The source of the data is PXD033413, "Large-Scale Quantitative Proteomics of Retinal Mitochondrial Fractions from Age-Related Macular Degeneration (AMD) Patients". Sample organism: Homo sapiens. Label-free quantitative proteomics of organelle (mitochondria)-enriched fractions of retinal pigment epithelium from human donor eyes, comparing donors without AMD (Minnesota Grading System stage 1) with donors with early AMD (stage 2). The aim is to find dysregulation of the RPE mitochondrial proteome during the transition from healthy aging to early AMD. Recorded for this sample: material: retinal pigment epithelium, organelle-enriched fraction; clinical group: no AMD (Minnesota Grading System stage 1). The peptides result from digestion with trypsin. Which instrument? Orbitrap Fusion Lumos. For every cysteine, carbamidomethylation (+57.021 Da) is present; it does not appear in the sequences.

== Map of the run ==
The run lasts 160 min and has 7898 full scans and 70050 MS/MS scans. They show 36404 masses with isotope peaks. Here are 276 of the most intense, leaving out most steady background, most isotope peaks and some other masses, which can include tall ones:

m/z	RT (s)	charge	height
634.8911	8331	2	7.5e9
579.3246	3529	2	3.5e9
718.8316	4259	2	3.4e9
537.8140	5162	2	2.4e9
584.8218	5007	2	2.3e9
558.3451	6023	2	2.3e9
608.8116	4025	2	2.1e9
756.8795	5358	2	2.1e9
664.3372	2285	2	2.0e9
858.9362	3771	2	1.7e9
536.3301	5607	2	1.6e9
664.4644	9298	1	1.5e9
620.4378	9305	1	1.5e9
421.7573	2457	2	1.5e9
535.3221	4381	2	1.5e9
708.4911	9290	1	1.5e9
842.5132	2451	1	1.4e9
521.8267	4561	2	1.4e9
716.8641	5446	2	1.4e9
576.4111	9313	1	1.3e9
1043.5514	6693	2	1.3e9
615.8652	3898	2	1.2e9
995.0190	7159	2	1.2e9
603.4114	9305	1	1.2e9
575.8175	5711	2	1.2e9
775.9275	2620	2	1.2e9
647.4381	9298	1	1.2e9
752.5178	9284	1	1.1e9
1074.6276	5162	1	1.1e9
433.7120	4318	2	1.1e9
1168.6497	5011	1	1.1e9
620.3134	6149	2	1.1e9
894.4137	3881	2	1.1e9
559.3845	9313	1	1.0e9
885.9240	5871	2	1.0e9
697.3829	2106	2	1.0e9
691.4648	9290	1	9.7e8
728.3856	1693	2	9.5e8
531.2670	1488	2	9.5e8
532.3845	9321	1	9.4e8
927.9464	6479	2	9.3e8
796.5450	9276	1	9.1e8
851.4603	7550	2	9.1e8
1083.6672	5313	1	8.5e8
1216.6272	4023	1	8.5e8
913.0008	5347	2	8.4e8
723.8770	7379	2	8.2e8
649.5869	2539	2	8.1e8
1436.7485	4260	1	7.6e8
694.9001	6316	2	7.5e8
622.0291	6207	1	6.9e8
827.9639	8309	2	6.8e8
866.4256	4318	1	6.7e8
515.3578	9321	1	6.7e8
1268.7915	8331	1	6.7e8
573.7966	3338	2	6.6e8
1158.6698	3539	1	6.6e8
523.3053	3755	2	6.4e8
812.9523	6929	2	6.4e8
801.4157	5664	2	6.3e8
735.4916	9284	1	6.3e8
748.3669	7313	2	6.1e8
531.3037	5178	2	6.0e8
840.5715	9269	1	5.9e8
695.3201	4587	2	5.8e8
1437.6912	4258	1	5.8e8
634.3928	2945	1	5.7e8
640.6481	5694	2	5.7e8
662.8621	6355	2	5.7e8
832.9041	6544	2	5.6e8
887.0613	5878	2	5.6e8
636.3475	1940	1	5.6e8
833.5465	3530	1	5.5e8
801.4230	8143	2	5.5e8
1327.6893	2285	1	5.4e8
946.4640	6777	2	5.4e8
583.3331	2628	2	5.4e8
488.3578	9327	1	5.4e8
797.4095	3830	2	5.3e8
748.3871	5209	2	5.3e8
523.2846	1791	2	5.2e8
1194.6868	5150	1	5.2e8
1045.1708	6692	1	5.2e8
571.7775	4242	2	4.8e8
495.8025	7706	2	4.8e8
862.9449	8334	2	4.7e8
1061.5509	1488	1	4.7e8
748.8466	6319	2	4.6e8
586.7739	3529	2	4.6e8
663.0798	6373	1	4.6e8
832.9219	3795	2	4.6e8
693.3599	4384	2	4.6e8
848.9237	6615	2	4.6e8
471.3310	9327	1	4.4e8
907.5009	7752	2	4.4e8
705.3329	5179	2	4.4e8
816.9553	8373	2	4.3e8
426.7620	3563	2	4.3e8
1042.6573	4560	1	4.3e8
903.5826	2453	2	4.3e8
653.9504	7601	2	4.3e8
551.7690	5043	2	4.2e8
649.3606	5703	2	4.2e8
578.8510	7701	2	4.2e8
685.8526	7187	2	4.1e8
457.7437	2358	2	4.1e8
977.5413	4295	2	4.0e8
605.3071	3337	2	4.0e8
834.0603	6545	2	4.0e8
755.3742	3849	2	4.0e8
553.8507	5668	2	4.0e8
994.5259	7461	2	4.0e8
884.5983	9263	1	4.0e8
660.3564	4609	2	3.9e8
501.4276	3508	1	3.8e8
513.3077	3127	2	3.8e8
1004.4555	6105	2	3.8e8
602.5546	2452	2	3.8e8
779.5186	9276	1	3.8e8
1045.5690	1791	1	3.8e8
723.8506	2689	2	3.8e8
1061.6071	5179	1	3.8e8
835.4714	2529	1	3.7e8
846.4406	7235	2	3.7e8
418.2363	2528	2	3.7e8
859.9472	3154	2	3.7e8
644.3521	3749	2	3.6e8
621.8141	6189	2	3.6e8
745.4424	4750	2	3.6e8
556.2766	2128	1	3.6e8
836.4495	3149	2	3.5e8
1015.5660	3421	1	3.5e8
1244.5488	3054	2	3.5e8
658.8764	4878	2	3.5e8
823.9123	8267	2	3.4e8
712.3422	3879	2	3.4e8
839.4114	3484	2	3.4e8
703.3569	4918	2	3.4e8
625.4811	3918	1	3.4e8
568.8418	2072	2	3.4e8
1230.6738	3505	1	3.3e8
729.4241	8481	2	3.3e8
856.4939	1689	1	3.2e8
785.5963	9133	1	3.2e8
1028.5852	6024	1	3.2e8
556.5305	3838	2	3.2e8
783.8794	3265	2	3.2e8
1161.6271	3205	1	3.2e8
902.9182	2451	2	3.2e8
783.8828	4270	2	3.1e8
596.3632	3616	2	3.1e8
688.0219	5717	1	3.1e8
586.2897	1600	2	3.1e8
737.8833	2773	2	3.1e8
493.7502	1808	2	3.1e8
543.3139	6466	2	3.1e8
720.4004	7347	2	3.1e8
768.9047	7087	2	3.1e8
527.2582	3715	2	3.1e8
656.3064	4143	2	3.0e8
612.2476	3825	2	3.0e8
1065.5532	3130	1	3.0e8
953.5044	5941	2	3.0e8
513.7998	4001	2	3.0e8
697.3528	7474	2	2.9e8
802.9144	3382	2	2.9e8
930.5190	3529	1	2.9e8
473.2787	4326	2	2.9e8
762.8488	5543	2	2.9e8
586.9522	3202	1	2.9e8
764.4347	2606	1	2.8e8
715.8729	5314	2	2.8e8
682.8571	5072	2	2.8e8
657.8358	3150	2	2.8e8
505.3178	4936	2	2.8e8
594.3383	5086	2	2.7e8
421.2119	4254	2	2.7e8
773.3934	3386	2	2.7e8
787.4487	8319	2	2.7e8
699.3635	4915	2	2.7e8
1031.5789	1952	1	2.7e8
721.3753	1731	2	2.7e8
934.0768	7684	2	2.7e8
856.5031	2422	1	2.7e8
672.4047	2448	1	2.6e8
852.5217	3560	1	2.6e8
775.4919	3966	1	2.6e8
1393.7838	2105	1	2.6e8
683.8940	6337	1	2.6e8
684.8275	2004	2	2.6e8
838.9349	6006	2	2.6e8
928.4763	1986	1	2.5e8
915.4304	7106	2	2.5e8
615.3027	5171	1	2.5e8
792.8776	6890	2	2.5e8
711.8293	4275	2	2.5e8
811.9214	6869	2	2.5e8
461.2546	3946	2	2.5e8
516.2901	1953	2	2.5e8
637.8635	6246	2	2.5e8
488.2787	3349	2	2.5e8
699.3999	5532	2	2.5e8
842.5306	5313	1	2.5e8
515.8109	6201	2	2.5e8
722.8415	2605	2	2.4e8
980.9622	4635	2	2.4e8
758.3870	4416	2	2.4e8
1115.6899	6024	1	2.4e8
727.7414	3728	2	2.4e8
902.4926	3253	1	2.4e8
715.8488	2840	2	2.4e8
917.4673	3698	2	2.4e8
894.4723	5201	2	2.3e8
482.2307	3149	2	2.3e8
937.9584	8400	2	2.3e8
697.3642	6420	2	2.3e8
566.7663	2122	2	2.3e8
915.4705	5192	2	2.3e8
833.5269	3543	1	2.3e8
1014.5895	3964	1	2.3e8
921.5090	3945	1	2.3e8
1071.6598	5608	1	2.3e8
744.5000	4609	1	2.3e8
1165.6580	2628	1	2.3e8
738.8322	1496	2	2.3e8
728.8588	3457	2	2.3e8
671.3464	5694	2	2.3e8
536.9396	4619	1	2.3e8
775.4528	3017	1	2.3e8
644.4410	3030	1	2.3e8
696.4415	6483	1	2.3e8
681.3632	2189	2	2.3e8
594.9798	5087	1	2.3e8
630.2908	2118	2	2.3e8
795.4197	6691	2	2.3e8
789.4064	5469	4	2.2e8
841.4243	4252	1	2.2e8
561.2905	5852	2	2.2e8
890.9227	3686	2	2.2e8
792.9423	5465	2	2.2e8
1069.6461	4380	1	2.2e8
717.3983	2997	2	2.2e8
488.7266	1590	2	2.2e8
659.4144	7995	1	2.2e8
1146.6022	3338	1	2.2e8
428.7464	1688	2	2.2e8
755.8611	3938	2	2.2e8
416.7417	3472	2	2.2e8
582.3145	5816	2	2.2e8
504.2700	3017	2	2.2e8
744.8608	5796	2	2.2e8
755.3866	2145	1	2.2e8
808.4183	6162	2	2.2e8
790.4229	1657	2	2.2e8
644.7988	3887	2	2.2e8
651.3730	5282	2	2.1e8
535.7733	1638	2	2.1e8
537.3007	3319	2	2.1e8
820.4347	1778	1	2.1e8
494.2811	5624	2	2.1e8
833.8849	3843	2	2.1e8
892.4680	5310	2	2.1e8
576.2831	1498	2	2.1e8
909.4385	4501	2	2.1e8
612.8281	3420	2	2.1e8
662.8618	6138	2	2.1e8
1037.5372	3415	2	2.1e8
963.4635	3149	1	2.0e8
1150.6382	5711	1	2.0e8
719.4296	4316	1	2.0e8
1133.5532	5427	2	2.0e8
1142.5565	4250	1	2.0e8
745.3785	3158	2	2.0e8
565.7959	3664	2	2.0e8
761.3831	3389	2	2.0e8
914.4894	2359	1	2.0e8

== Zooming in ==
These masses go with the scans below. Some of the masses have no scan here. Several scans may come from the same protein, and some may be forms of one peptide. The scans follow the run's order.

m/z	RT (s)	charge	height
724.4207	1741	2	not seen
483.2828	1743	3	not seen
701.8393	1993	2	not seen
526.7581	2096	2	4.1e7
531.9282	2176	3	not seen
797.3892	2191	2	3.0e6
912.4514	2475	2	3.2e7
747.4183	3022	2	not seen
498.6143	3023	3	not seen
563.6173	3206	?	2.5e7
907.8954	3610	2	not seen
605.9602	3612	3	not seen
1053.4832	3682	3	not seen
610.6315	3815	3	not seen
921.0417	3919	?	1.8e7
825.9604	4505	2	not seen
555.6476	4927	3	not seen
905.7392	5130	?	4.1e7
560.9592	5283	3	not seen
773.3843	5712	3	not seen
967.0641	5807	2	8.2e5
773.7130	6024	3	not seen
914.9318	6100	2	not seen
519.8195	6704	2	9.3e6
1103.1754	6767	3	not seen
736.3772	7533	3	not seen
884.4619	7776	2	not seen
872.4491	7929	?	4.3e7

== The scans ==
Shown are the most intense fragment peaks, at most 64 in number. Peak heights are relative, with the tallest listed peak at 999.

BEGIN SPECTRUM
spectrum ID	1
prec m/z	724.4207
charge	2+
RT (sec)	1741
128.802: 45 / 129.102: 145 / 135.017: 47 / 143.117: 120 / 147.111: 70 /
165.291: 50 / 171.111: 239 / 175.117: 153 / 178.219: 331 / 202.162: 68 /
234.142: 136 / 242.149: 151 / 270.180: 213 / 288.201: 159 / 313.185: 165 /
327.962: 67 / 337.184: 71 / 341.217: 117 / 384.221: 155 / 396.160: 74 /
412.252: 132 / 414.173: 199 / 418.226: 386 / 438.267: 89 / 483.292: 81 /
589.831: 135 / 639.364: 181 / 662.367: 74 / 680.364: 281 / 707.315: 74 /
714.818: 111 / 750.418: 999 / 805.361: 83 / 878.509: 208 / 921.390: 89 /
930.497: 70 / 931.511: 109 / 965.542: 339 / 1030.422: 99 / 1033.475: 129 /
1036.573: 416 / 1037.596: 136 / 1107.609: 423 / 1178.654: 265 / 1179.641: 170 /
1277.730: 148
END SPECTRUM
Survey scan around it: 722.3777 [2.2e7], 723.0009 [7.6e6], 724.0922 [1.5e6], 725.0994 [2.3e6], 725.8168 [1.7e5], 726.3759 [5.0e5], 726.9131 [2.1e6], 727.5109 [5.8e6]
Assignments: 175.12 y1; 288.20 y2; 750.42 y6; 878.51 y7; 965.54 y8; 1036.57 y9; 1107.61 y10; 1178.65 y11; 589.83 y11²⁺; 1277.73 y12; 639.36 y12²⁺; 171.11 b2; 270.18 b3; 341.22 b4; 412.25 b5; 483.29 b6; 143.12 a2; 242.15 int AVA; 313.19 int SKP; 384.22 int ASKP
Best hit: VAVAAASKPHVEIR, 99%

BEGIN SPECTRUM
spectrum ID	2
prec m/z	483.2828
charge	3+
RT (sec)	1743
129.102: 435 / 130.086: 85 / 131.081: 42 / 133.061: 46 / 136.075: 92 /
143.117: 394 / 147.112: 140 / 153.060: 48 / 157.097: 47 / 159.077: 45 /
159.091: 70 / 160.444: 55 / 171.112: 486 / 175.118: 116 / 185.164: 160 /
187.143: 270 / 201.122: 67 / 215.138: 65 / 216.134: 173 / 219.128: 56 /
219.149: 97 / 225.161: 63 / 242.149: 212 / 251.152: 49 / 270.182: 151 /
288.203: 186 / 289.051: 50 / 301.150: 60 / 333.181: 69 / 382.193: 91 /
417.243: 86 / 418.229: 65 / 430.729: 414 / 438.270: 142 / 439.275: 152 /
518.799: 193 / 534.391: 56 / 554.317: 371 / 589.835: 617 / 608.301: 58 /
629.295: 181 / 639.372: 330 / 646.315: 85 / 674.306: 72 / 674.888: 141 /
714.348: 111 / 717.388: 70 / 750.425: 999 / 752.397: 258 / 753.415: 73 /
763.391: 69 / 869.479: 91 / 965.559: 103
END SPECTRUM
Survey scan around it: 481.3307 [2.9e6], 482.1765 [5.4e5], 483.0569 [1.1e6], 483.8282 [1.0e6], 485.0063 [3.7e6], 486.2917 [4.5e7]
The same neutral mass as scan 1, at another charge and at about the same time. Recurring here: that scan's b2, b3, y1, y2, y6, y8, y11²⁺ and y12²⁺.
Assignments: 175.12 y1; 288.20 y2; 417.24 y3; 750.43 y6; 965.56 y8; 518.80 y9²⁺; 554.32 y10²⁺; 589.84 y11²⁺; 639.37 y12²⁺; 674.89 y13²⁺; 171.11 b2; 270.18 b3; 143.12 a2; 131.08 int AS-CO; 159.08 int AS; 216.13 int SK; 242.15 int AVA; 301.15 int AAAS
Best hit: VAVAAASKPHVEIR, 99%

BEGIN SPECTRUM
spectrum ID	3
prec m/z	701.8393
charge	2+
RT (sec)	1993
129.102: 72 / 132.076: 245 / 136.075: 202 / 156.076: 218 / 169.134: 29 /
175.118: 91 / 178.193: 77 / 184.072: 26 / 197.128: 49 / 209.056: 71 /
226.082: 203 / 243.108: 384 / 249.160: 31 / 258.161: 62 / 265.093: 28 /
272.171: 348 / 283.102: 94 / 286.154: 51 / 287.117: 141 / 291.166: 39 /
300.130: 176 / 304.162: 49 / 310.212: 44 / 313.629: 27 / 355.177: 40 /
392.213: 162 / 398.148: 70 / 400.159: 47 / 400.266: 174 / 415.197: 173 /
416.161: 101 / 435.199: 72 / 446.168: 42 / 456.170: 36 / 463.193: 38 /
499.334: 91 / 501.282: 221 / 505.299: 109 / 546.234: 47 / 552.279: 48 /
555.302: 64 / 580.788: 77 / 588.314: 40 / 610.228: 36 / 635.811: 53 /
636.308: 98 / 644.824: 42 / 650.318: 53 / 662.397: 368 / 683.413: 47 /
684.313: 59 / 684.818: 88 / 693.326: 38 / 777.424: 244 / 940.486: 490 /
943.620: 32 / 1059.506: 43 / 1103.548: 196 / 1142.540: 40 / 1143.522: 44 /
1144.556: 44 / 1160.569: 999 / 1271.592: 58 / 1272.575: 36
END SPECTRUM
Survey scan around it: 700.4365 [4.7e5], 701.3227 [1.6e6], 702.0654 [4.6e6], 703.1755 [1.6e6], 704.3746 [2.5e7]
Assignments: 175.12 y1; 272.17 y2; 400.27 y3; 499.33 y4; 662.40 y5; 777.42 y6; 940.49 y7; 1103.55 y8; 552.28 y8²⁺; 1160.57 y9; 580.79 y9²⁺; 644.82 y10²⁺; 243.11 b2; 300.13 b3; 463.19 b4; 1271.59 y10-NH3; 635.81 y10-H2O²⁺; 636.31 y10-NH3²⁺; 226.08 b2-NH3; 283.10 b3-NH3; 446.17 b4-NH3; 435.20 a4; 693.33 precursor-NH3²⁺; 136.08 immonium Y
Best hit: NQGYYDYVKPR, 99%

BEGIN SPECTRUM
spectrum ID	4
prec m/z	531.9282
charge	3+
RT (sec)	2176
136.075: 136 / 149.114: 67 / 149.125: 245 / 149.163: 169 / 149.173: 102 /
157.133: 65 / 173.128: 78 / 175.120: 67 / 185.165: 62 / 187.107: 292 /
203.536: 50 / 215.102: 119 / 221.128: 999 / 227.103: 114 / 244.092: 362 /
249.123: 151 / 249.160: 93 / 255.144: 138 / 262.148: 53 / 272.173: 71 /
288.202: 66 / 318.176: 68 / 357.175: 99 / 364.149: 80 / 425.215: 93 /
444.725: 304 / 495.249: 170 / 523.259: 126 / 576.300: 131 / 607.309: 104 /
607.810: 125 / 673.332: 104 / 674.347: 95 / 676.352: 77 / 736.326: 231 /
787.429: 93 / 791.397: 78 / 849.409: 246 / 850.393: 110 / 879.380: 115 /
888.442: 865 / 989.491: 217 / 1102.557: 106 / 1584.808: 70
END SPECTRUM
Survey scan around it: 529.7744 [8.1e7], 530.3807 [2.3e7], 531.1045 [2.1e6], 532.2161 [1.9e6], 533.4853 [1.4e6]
Assignments: 175.12 y1; 318.18 y2; 791.40 y6; 888.44 y7; 444.73 y7²⁺; 989.49 y8; 495.25 y8²⁺; 673.33 y11²⁺; 249.12 b2; 364.15 b3; 607.31 y10-NH3²⁺; 221.13 a2; 227.10 int PE; 244.09 int DQ; 357.18 int DQL; 607.81 y10-NH3²⁺+i
Best hit: TFDQLTPEESKE[Methyl]R, 75%; else none of these, 25%

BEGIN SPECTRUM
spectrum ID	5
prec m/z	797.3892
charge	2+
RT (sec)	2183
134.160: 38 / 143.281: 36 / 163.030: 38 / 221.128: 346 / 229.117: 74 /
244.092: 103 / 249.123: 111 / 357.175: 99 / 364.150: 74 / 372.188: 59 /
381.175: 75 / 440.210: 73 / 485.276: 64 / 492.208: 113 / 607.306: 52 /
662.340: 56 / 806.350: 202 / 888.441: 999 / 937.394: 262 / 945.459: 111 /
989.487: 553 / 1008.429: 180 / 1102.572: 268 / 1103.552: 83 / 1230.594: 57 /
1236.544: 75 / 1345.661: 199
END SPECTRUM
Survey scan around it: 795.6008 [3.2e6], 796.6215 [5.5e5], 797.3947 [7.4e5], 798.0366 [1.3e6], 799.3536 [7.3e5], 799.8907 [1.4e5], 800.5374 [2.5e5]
Assignments: 662.34 y5; 888.44 y7; 989.49 y8; 1102.57 y9; 1345.66 y11; 249.12 b2; 364.15 b3; 492.21 b4; 607.31 y10-NH3²⁺; 221.13 a2; 244.09 int DQ; 357.18 int DQL
Best hit: TFDQLTPEE[Methyl]SKER, 30%; else TFDQLTPEESKE[Methyl]R, 30%; else TFDQLTPEESKER[Methyl], 10%; else TFDQLTPEESK[Methyl]ER, 10%; else none of these, 20%
Positional isomers that this scan does not fully resolve.

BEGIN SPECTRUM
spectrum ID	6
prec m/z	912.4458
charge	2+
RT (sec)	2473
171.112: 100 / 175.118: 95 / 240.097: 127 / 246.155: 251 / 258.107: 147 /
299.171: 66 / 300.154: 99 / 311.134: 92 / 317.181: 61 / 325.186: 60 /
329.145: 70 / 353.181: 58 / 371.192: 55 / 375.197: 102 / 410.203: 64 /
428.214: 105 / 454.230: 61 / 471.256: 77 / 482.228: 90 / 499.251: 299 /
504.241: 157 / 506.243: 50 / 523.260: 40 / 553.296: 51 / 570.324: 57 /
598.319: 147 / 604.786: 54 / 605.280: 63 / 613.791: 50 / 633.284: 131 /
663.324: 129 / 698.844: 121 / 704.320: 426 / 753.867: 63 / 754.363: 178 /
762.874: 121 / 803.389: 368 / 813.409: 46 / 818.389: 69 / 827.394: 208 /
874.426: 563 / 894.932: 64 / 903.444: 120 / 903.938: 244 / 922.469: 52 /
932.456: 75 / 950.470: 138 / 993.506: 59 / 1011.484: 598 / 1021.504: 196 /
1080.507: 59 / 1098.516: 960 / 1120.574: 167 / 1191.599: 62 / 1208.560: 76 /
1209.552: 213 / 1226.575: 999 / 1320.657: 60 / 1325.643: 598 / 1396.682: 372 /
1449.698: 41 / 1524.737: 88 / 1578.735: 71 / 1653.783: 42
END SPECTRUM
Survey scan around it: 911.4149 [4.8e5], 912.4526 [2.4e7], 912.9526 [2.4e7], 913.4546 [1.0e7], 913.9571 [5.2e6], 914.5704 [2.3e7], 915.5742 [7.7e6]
Assignments: 175.12 y1; 246.16 y2; 375.20 y3; 504.24 y4; 633.28 y5; 704.32 y6; 803.39 y7; 874.43 y8; 1011.48 y9; 506.24 y9²⁺; 1098.52 y10; 1226.58 y11; 613.79 y11²⁺; 1325.64 y12; 663.32 y12²⁺; 1396.68 y13; 698.84 y13²⁺; 1524.74 y14; 762.87 y14²⁺; 1653.78 y15; 827.39 y15²⁺; 171.11 b2; 300.15 b3; 428.21 b4; 499.25 b5; 598.32 b6; 813.41 b8; 950.47 b9; 1021.50 b10; 1120.57 b11; 1320.66 b13; 1449.70 b14; 1578.74 b15; 1080.51 y10-H2O; 1208.56 y11-H2O; 1209.55 y11-NH3; 604.79 y11-H2O²⁺; 605.28 y11-NH3²⁺; 753.87 y14-H2O²⁺; 754.36 y14-NH3²⁺; 818.39 y15-H2O²⁺; 410.20 b4-H2O; 482.23 b5-NH3; 932.46 b9-H2O; 471.26 a5; 570.32 a6; 922.47 a9; 993.51 a10; 903.44 precursor-H2O²⁺; 903.94 precursor-NH3²⁺; 240.10 int EQ-H2O; 258.11 int EQ; 299.17 int QAV; 311.13 int EQA-H2O; 329.15 int EQA; 353.18 int IEQ-H2O; 371.19 int IEQ
Best hit: GIEQAVQSHAVAEEEAR, 99%

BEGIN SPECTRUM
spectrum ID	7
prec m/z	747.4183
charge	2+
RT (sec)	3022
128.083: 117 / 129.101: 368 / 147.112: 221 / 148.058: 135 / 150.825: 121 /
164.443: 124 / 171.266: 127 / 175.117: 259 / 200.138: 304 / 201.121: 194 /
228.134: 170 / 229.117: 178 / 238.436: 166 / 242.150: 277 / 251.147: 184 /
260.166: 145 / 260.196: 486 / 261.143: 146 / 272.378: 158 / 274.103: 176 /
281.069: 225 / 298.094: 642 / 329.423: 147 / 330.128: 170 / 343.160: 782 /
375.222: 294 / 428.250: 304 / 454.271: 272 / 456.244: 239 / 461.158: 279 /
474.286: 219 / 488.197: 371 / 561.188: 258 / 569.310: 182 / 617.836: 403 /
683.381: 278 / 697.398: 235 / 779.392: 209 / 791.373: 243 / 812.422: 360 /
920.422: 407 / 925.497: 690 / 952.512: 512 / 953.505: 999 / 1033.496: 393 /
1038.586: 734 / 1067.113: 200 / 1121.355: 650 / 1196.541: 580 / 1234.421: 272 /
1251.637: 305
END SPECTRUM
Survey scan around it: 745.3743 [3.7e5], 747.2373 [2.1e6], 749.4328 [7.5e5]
Assignments: 147.11 y1; 260.20 y2; 454.27 y4; 569.31 y5; 697.40 y6; 812.42 y7; 925.50 y8; 1038.59 y9; 229.12 b2; 343.16 b3; 456.24 b4; 129.10 y1-H2O; 201.12 a2; 428.25 a4
Best hit: LDNILLDKDGHIK, 99%

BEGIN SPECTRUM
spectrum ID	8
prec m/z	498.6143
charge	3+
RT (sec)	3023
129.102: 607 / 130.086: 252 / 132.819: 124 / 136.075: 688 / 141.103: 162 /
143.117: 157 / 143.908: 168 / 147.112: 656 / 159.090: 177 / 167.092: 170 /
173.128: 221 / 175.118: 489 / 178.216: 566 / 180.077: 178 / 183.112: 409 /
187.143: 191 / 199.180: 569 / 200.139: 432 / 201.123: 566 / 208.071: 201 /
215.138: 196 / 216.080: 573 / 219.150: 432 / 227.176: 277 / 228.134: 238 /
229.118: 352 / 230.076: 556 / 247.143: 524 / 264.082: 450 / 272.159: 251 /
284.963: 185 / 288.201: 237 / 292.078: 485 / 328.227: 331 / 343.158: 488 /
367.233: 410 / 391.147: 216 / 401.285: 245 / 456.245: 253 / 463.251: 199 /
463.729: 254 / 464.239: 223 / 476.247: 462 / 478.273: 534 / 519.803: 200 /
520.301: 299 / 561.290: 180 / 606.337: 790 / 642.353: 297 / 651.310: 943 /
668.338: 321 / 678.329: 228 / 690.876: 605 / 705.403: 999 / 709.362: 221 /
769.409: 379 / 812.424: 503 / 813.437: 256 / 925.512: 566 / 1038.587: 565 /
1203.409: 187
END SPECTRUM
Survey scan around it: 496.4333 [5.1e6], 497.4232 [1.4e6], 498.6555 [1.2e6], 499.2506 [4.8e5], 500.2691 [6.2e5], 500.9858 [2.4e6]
The same neutral mass as scan 7, at another charge and at about the same time. Shared peaks include that scan's b2, b3, b4, y1, y7, y8 and y9.
Assignments: 147.11 y1; 812.42 y7; 925.51 y8; 463.25 y8²⁺; 1038.59 y9; 519.80 y9²⁺; 690.88 y12²⁺; 229.12 b2; 343.16 b3; 456.25 b4; 129.10 y1-H2O; 130.09 y1-NH3; 201.12 a2
Best hit: LDNILLDKDGHIK, 99%
Apparently also in the isolation window: CMVQFVGR [z=2] - 175.12 y1; 292.08 b2; 391.15 b3; 478.27 y4; 606.34 y5; 705.40 y6

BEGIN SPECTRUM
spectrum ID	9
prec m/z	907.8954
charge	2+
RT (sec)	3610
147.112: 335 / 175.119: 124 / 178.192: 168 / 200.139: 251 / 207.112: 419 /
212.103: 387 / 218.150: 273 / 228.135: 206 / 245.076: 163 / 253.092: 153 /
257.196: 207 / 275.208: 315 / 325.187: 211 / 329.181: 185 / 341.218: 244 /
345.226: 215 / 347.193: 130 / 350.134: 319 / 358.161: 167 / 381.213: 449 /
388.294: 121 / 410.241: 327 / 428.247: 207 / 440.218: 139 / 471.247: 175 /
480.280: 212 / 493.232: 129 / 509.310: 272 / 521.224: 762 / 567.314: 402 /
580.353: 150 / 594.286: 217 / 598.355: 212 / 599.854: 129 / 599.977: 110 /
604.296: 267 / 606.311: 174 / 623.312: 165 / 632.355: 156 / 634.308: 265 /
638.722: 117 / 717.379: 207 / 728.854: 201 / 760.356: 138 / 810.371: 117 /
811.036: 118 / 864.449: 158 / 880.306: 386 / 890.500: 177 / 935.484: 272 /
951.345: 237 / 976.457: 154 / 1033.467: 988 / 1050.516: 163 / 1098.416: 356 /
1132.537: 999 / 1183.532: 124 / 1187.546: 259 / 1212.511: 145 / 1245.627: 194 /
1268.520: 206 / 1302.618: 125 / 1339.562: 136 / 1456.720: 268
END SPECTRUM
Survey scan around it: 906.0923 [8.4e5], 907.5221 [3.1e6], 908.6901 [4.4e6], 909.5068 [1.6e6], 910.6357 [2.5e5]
Assignments: 147.11 y1; 218.15 y2; 347.19 y3; 604.30 y6; 717.38 y7; 864.45 y8; 935.48 y9; 1050.52 y10; 1187.55 y11; 594.29 y11²⁺; 1302.62 y12; 350.13 b3; 880.31 b7; 951.35 b8; 1098.42 b9; 1268.52 b11; 1339.56 b12; 200.14 y2-H2O; 329.18 y3-H2O; 1033.47 y10-NH3; 207.11 a2
Best hit: SFDYDHDAFLGAEEAK, 99%

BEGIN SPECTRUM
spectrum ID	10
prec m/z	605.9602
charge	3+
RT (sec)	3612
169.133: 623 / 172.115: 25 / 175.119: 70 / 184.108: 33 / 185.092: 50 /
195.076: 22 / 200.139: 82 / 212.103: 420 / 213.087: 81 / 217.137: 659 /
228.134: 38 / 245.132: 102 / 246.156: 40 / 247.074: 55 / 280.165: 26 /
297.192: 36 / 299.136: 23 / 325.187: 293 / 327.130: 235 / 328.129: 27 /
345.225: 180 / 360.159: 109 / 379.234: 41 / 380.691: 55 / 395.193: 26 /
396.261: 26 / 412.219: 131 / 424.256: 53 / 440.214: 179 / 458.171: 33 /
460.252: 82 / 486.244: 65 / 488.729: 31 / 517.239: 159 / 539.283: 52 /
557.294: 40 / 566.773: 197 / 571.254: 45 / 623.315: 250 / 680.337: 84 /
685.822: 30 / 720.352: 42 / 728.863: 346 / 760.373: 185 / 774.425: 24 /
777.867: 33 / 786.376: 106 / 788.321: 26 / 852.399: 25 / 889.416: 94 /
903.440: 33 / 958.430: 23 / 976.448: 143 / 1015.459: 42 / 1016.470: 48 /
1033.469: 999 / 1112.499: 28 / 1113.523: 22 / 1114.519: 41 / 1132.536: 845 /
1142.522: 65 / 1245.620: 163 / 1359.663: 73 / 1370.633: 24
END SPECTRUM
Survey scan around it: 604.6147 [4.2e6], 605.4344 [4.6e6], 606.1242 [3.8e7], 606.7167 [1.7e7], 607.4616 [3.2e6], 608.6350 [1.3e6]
Assignments: 175.12 y1; 246.16 y2; 345.23 y3; 460.25 y4; 623.32 y5; 760.37 y6; 380.69 y6²⁺; 889.42 y7; 976.45 y8; 488.73 y8²⁺; 1033.47 y9; 517.24 y9²⁺; 1132.54 y10; 566.77 y10²⁺; 1245.62 y11; 1359.66 y12; 680.34 y12²⁺; 728.86 y13²⁺; 486.24 y13³⁺; 786.38 y14²⁺; 245.13 b2; 360.16 b3; 571.25 b5; 958.43 y8-H2O; 1015.46 y9-H2O; 1114.52 y10-H2O; 720.35 y13-NH3²⁺; 777.87 y14-NH3²⁺; 217.14 a2; 184.11 int PN-CO; 185.09 int DP-CO; 200.14 int NI-CO; 212.10 int PN; 213.09 int DP; 228.13 int NI; 247.07 int MD; 325.19 int PNI; 327.13 int DPN; 424.26 int PNIV; 440.21 int DPNI; 458.17 int MDPN; 1016.47 y9-H2O+i
Best hit: IMDPNIVGSEHYDVAR, 99%

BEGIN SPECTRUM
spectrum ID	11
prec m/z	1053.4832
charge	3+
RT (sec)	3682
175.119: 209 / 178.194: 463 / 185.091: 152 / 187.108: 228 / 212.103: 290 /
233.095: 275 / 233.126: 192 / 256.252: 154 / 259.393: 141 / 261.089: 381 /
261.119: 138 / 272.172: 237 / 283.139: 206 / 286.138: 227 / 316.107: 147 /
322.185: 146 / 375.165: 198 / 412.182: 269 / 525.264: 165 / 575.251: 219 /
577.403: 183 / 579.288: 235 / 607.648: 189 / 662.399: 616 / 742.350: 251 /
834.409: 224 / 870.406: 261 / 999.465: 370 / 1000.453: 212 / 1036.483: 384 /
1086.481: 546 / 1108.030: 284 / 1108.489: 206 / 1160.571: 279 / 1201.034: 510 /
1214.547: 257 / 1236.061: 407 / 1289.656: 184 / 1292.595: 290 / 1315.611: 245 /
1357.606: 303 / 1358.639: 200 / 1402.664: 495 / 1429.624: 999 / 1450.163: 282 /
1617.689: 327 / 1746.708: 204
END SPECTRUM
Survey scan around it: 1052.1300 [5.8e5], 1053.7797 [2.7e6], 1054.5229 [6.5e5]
Against scan 3, this peptide measures about 1755.76 Da heavier. Shared peaks include that scan's y1, y2, y5 and y9.
Assignments: 175.12 y1; 272.17 y2; 662.40 y5; 1160.57 y9; 1402.66 y11; 834.41 y13²⁺; 1236.06 y19²⁺; 1292.60 y20²⁺; 261.12 b2; 375.17 b3; 575.25 b5; 742.35 b7-NH3; 233.13 a2; 283.14 int PNA; 412.18 int PNAE; 525.26 int PNAEL
Best hit: YPNAELAWCQEEHKNQGYYDYVKPR, 90%

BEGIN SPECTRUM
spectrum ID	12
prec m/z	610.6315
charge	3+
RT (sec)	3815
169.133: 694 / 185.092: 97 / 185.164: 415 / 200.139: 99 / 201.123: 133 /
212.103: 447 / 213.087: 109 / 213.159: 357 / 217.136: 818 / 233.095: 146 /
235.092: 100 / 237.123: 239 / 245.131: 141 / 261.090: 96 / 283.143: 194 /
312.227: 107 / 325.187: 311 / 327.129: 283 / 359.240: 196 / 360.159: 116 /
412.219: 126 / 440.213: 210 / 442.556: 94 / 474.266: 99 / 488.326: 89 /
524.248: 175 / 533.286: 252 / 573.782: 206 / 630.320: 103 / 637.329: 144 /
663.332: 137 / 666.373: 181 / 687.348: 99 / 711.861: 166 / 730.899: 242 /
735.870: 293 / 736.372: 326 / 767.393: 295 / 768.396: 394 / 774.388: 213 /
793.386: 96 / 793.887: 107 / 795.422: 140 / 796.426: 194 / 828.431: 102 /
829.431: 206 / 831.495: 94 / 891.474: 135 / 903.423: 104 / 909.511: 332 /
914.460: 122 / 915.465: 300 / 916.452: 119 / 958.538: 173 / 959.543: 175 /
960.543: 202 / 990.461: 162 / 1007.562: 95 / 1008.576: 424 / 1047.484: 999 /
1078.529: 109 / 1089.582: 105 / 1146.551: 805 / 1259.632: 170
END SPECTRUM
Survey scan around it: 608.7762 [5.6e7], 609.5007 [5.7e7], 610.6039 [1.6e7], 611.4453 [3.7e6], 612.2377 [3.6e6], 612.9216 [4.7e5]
Relative to scan 10, the neutral mass is about 14.01 Da heavier. The peaks in common include that scan's b2 and b3. Shifted by that mass: scan 10's y3 to 359.24, y4 to 474.27, y5 to 637.33, y6 to 774.39, y7 to 903.42.
Assignments: 359.24 y3; 474.27 y4; 637.33 y5; 774.39 y6; 903.42 y7; 990.46 y8; 1047.48 y9; 524.25 y9²⁺; 1146.55 y10; 573.78 y10²⁺; 1259.63 y11; 630.32 y11²⁺; 687.35 y12²⁺; 735.87 y13²⁺; 793.39 y14²⁺; 245.13 b2; 360.16 b3; 217.14 a2; 325.19 int PNI; 327.13 int DPN; 440.21 int DPNI; 736.37 y13²⁺+i; 793.89 y14²⁺+i
Best hit: IMDPNIVGSEHYDVAR[Methyl], 80%; else IMDPNIVGSEHYD[Methyl]VAR, 5%; else none of these, 15%
Positional isomers that this scan does not fully resolve.

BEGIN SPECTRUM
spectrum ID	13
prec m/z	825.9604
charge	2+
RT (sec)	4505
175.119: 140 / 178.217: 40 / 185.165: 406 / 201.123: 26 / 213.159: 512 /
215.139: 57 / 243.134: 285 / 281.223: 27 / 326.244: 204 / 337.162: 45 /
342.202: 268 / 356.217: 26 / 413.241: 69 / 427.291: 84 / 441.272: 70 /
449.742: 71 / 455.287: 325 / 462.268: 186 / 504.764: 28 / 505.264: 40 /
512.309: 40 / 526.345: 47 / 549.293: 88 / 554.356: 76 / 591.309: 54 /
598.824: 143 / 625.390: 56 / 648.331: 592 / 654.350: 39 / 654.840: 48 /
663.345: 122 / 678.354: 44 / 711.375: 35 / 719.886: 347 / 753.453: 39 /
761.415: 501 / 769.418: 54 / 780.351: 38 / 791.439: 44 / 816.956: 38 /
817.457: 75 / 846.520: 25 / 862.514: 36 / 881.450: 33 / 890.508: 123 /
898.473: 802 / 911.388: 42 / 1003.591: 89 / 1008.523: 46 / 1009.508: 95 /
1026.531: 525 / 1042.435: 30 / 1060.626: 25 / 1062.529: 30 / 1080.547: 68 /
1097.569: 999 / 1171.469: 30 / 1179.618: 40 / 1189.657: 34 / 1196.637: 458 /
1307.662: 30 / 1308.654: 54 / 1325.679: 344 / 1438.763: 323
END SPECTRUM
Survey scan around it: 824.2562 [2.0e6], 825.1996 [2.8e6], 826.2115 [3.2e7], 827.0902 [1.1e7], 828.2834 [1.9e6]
Assignments: 175.12 y1; 462.27 y4; 591.31 y5; 648.33 y6; 761.42 y7; 898.47 y8; 449.74 y8²⁺; 1026.53 y9; 1097.57 y10; 549.29 y10²⁺; 1196.64 y11; 598.82 y11²⁺; 1325.68 y12; 663.35 y12²⁺; 1438.76 y13; 719.89 y13²⁺; 769.42 y14²⁺; 213.16 b2; 326.24 b3; 455.29 b4; 554.36 b5; 625.39 b6; 753.45 b7; 890.51 b8; 1003.59 b9; 1189.66 b11; 881.45 y8-NH3; 1008.52 y9-H2O; 1009.51 y9-NH3; 504.76 y9-H2O²⁺; 1080.55 y10-NH3; 1179.62 y11-NH3; 1307.66 y12-H2O; 1308.65 y12-NH3; 711.38 y13-NH3²⁺; 185.17 a2; 427.29 a4; 862.51 a8; 816.96 precursor-H2O²⁺; 201.12 int TV; 215.14 int LE-CO; 243.13 int LE; 337.16 int AQH; 342.20 int VLE; 413.24 int LEVA; 441.27 int VLEV
Best hit: LVLEVAQHLGESTVR, 99%

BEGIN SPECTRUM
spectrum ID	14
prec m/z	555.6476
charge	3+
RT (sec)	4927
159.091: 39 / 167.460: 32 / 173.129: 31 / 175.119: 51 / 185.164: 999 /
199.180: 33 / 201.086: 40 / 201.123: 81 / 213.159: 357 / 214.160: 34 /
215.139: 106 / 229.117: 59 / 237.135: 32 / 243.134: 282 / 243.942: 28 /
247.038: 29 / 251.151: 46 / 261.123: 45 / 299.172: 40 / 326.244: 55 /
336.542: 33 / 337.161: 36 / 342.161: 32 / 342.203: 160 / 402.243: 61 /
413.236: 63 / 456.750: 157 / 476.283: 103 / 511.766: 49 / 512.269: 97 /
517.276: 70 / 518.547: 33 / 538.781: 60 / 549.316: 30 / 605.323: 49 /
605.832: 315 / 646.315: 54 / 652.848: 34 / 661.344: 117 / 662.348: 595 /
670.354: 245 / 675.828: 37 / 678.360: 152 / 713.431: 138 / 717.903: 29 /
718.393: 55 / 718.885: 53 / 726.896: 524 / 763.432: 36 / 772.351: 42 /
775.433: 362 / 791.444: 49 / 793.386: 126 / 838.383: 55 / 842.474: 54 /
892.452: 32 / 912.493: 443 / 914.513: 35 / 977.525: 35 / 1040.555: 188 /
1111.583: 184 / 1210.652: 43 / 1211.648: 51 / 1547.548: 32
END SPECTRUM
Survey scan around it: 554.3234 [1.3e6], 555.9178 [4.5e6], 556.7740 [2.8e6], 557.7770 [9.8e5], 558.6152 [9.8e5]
Assignments: 476.28 y4; 605.32 y5; 662.35 y6; 775.43 y7; 912.49 y8; 456.75 y8²⁺; 1040.56 y9; 1111.58 y10; 1210.65 y11; 605.83 y11²⁺; 670.35 y12²⁺; 726.90 y13²⁺; 213.16 b2; 326.24 b3; 512.27 y9-NH3²⁺; 661.34 y12-H2O²⁺; 185.16 a2; 173.13 int TV-CO; 201.12 int TV; 215.14 int LE-CO; 229.12 int EV; 243.13 int LE; 251.15 int HL; 299.17 int VAQ; 337.16 int AQH; 342.20 int VLE; 214.16 b2+i; 1211.65 y11+i
Best hit: LVLEVAQHLGESTVR[Methyl], 35%; else LVLEVAQHLGE[Methyl]STVR, 30%; else none of these, 35%
Positional isomers that this scan does not fully resolve.

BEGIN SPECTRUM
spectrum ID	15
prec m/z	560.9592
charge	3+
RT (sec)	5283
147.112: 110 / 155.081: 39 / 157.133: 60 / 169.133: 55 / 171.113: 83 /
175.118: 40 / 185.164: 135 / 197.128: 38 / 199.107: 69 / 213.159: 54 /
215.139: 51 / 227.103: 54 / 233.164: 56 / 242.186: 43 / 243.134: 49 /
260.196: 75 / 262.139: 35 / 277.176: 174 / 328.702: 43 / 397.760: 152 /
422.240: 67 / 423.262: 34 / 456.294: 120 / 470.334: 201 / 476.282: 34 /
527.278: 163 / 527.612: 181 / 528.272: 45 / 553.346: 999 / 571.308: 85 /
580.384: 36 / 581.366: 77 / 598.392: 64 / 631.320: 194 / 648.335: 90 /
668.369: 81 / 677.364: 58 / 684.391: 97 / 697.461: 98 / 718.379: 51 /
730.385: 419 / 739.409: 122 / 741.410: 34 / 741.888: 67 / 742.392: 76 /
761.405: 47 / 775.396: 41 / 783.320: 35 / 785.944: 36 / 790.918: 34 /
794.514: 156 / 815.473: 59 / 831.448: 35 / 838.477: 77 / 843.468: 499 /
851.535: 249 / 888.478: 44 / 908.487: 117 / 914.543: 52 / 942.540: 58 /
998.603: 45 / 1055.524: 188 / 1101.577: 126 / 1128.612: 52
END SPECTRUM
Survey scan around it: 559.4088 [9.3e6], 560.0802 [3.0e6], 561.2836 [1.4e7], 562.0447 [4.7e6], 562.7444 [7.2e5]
Assignments: 147.11 y1; 260.20 y2; 423.26 y3; 1055.52 y8; 528.27 y8²⁺; 677.36 y11²⁺; 741.89 y12²⁺; 527.28 y13³⁺; 199.11 b2; 242.19 y2-H2O; 668.37 y11-H2O²⁺; 171.11 a2; 527.61 y13³⁺+i; 742.39 y12²⁺+i
Best hit: TPEGLKPLDCFYLK, 90%
Apparently also in the isolation window: IAKEEIFGPVQPILK [z=3] - 470.33 y4; 571.31 b5; 598.39 y5; 684.39 b6; 697.46 y6; 794.51 y7; 851.54 y8; 888.48 b8; 998.60 y9

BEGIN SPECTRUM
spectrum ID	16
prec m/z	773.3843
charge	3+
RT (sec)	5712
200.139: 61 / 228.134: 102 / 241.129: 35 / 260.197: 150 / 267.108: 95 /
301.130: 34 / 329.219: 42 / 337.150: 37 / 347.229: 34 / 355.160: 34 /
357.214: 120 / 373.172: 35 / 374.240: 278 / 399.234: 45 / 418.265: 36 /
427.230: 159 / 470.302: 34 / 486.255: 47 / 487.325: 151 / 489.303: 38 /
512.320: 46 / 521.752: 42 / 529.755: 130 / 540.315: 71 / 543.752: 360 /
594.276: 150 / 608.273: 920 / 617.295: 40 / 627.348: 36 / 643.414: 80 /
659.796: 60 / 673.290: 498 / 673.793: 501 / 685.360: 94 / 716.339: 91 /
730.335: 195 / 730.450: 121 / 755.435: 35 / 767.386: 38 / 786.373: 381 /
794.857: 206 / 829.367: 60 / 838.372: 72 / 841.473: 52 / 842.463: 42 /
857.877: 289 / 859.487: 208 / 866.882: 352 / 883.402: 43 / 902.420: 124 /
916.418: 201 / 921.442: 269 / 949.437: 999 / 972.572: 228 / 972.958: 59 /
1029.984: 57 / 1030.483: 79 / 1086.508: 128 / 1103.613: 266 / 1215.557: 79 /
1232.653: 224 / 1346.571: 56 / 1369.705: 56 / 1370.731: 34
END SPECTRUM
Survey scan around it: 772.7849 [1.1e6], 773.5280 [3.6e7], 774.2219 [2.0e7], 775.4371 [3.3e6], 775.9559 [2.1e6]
Assignments: 260.20 y2; 374.24 y3; 487.33 y4; 643.41 y6; 730.45 y7; 859.49 y8; 972.57 y9; 1103.61 y10; 1232.65 y11; 1369.71 y12; 685.36 y12²⁺; 673.29 b6; 337.15 b6²⁺; 786.37 b7; 949.44 b8; 543.75 b9²⁺; 608.27 b10²⁺; 1346.57 b11; 673.79 b11²⁺; 730.34 b12²⁺; 794.86 b13²⁺; 838.37 b14²⁺; 866.88 b15²⁺; 916.42 b16²⁺; 972.96 b17²⁺; 1029.98 b18²⁺; 357.21 y3-NH3; 470.30 y4-NH3; 841.47 y8-H2O; 842.46 y8-NH3; 241.13 b2-NH3; 829.37 b14-H2O²⁺; 857.88 b15-H2O²⁺; 921.44 a8; 767.39 precursor-H2O³⁺; 200.14 int IN-CO; 228.13 int IN; 267.11 int HE; 301.13 int YH; 373.17 int ESGV; 1030.48 b18²⁺+i
Best hit: TREGNDLYHEMIESGVINLK, 99%

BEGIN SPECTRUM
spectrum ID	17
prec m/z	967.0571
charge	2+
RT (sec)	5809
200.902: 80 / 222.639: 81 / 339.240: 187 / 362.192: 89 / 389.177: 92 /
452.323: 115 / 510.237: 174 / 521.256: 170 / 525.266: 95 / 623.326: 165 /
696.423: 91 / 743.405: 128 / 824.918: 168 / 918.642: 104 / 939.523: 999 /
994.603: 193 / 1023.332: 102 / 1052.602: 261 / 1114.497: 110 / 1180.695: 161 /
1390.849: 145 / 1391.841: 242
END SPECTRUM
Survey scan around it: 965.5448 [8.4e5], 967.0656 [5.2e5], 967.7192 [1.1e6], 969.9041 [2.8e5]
Assignments: 743.41 y7; 939.52 y9; 1052.60 y10; 1180.70 y11; 1390.85 y13; 994.60 b10; 525.27 b6-H2O; 339.24 int PIK; 452.32 int PIKI; 1391.84 y13+i
Best hit: VLDSGAPIKIPVGPE[Methyl]TLGR, 25%; else VLDSGAPIKIPVGPETLGR[Methyl], 10%; else none of these, 65%
Positional isomers that this scan does not fully resolve.

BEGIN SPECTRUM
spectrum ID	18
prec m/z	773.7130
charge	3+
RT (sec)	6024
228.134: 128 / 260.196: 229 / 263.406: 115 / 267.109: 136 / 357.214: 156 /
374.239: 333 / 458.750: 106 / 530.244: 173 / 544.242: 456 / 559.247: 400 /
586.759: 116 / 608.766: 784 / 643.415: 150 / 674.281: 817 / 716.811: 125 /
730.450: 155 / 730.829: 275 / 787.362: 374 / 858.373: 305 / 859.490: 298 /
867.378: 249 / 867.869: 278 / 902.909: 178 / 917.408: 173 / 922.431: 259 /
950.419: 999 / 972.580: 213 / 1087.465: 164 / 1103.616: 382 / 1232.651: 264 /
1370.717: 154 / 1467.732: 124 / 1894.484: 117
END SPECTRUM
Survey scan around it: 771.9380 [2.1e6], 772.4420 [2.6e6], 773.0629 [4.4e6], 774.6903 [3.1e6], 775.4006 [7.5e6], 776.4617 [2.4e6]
Compared with scan 16, this peptide measures about 0.99 Da heavier. Recurring here: scan 16's y2, y3, y6, y7, y8, y9, y10 and y11. Moved by the same mass, divided by the ion's charge: scan 16's b6 to 674.28, b7 to 787.36, b8 to 950.42, b9²⁺ to 544.24, b10²⁺ to 608.77.
Assignments: 260.20 y2; 374.24 y3; 643.42 y6; 730.45 y7; 859.49 y8; 972.58 y9; 1103.62 y10; 1232.65 y11; 559.25 b5; 674.28 b6; 787.36 b7; 950.42 b8; 1087.47 b9; 544.24 b9²⁺; 608.77 b10²⁺; 730.83 b12²⁺; 867.38 b15²⁺; 357.21 y3-NH3; 858.37 b15-H2O²⁺; 922.43 a8; 228.13 int IN; 267.11 int HE
Best hit: TREGN[Deamidated]DLYHEMIESGVINLK, 95%

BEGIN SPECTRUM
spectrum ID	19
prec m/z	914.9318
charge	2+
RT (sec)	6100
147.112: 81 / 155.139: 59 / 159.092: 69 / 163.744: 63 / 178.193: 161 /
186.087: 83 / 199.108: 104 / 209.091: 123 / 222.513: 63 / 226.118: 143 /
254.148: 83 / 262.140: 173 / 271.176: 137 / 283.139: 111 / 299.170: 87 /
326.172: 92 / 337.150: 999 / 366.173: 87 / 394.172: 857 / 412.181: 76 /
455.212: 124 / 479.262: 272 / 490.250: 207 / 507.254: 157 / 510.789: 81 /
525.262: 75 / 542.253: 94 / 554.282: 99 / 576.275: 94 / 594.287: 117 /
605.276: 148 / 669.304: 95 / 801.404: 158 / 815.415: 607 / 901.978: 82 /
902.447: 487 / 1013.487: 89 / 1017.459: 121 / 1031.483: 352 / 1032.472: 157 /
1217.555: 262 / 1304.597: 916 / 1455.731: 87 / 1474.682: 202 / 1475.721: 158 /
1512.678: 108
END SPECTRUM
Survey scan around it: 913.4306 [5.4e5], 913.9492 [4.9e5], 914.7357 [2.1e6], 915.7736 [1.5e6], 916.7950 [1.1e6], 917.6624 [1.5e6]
Assignments: 147.11 y1; 262.14 y2; 490.25 y4; 605.28 y5; 815.42 y7; 902.45 y8; 1031.48 y9; 1217.56 y10; 1304.60 y11; 1474.68 y13; 412.18 b4; 525.26 b5; 1013.49 y9-H2O; 209.09 b2-H2O; 337.15 b3-H2O; 394.17 b4-H2O; 507.25 b5-H2O; 594.29 b6-H2O; 199.11 a2; 186.09 int QG; 226.12 int PQ; 283.14 int PQG; 299.17 int QGI; 326.17 int PLD; 455.21 int PLDE; 554.28 int PLDEV; 669.30 int PLDEVD; 159.09 immonium W
Best hit: EPQGISWESPLDEVDK, 99%

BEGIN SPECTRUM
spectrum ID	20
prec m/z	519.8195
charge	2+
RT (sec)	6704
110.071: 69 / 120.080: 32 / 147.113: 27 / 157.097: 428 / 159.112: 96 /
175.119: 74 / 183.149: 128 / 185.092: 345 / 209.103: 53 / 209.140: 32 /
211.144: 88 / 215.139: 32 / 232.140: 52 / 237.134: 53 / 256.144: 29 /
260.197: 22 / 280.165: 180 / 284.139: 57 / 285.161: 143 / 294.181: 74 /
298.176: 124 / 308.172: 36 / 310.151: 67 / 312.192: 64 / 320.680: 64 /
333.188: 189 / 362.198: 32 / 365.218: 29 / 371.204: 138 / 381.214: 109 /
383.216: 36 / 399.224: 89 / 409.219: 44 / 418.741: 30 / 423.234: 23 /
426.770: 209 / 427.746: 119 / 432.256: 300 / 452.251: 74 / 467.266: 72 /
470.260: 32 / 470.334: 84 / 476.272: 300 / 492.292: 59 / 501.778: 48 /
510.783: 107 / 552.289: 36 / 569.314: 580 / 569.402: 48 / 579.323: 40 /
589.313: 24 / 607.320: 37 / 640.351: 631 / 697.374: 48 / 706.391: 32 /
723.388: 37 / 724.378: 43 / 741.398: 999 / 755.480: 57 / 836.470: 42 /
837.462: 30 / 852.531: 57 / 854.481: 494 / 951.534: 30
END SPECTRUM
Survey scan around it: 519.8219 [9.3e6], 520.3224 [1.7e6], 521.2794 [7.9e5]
Assignments: 147.11 y1; 260.20 y2; 470.33 y4; 569.40 y5; 755.48 y6; 852.53 y7; 426.77 y7²⁺; 159.11 a2
Best hit: SVPWVPILK, 99%

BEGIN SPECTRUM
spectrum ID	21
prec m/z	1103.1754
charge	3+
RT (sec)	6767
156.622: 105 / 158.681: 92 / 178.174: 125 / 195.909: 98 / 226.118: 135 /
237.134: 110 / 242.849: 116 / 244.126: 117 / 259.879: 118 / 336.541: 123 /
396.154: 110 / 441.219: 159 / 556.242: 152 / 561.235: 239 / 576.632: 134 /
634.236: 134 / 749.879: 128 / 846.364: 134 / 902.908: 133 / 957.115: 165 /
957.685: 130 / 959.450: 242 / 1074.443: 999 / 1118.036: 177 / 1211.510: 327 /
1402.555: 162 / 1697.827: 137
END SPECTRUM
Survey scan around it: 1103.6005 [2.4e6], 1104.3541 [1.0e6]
Assignments: 441.22 y3; 556.24 y4; 1074.44 y8; 1211.51 y9; 561.24 b5; 846.36 b8; 959.45 b9; 634.24 int PEEYD
Best hit: MADKDGDLIATKEEFTAFLHPEEYDYMK, 90%

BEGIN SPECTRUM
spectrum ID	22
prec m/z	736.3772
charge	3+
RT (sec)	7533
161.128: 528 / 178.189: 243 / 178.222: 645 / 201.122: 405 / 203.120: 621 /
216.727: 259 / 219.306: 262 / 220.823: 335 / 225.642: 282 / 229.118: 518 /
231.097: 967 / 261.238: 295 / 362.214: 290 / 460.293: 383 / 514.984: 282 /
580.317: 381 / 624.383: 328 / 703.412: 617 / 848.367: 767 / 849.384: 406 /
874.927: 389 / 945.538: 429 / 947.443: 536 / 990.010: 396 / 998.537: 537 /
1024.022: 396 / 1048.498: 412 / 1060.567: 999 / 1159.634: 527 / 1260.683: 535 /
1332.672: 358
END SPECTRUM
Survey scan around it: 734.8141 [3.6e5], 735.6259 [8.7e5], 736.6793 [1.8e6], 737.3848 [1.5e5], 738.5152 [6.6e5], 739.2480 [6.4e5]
Assignments: -
Best hit: no peptide assigned

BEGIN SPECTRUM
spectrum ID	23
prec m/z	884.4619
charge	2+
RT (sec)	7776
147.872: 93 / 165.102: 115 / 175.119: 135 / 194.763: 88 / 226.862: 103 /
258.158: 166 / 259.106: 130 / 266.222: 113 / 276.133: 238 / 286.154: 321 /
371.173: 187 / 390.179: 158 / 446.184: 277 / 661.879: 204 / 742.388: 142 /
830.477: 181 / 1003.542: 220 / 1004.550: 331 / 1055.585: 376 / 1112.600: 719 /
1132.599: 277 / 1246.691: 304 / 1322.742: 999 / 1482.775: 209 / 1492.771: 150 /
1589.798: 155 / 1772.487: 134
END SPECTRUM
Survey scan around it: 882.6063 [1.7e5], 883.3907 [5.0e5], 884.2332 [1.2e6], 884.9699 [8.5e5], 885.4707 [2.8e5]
Assignments: 175.12 y1; 830.48 y8; 1055.59 y10; 1112.60 y11; 1322.74 y13; 661.88 y13²⁺; 1482.78 y14; 286.15 b2; 446.18 b3; 258.16 a2; 371.17 int CPL
Best hit: VWCPLGPQGLEGLVSR, 90%

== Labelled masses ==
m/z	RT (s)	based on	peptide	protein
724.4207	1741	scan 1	VAVAAASKPHVEIR	CRABP1
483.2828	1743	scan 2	VAVAAASKPHVEIR	CRABP1
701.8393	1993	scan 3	NQGYYDYVKPR	OGDH
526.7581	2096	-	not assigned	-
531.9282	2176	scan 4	TFDQLTPEESKE[Methyl]R (uncertain)	CALU, if the peptide is right
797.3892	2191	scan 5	TFDQLTPEE[Methyl]SKER (site uncertain)	CALU
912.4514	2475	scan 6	GIEQAVQSHAVAEEEAR	IMMT
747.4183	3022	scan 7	LDNILLDKDGHIK	PRKCQ
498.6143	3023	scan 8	LDNILLDKDGHIK	PRKCQ
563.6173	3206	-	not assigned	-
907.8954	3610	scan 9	SFDYDHDAFLGAEEAK	CALU
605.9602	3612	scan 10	IMDPNIVGSEHYDVAR	ATP5F1B
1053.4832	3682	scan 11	YPNAELAWCQEEHKNQGYYDYVKPR	OGDH
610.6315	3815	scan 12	IMDPNIVGSEHYDVAR[Methyl] (site uncertain)	ATP5F1B
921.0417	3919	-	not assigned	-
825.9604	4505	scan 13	LVLEVAQHLGESTVR	ATP5F1B
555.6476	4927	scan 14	LVLEVAQHLGESTVR[Methyl] (only a guess)	ATP5F1B, if the peptide is right
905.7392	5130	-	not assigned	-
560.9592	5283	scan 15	TPEGLKPLDCFYLK	MYRF
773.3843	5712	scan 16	TREGNDLYHEMIESGVINLK	ATP5F1B
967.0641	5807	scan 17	VLDSGAPIKIPVGPE[Methyl]TLGR (only a guess)	ATP5F1B, if the peptide is right
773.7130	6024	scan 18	TREGN[Deamidated]DLYHEMIESGVINLK	ATP5F1B
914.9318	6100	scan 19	EPQGISWESPLDEVDK	PRKCQ
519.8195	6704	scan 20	SVPWVPILK	SLC17A5
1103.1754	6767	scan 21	MADKDGDLIATKEEFTAFLHPEEYDYMK	CALU
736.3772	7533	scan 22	not assigned	-
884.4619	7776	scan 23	VWCPLGPQGLEGLVSR	AP5B1
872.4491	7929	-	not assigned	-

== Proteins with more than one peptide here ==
- Scans 3 and 11: 2 peptides of 2-oxoglutarate dehydrogenase complex component E1 (OGDH, Q02218). These scans cover residues 948-972 of its 1023 residues.
- Scans 5, 9 and 21: 3 peptides of Calumenin (CALU, O43852). These scans cover residues 44-72 and 162-189 of its 315 residues. Scan 4 may belong here too.
- Scans 7, 8 and 19: 2 peptides of Protein kinase C theta type (PRKCQ, Q04759). These scans cover residues 340-355 and 507-519 of its 706 residues.
- Scans 10, 12, 13, 16 and 18: 3 peptides of ATP synthase F(1) complex subunit beta, mitochondrial (ATP5F1B, P06576). These scans cover residues 95-109, 240-259 and 407-422 of its 529 residues. Scans 14 and 17 may belong here too.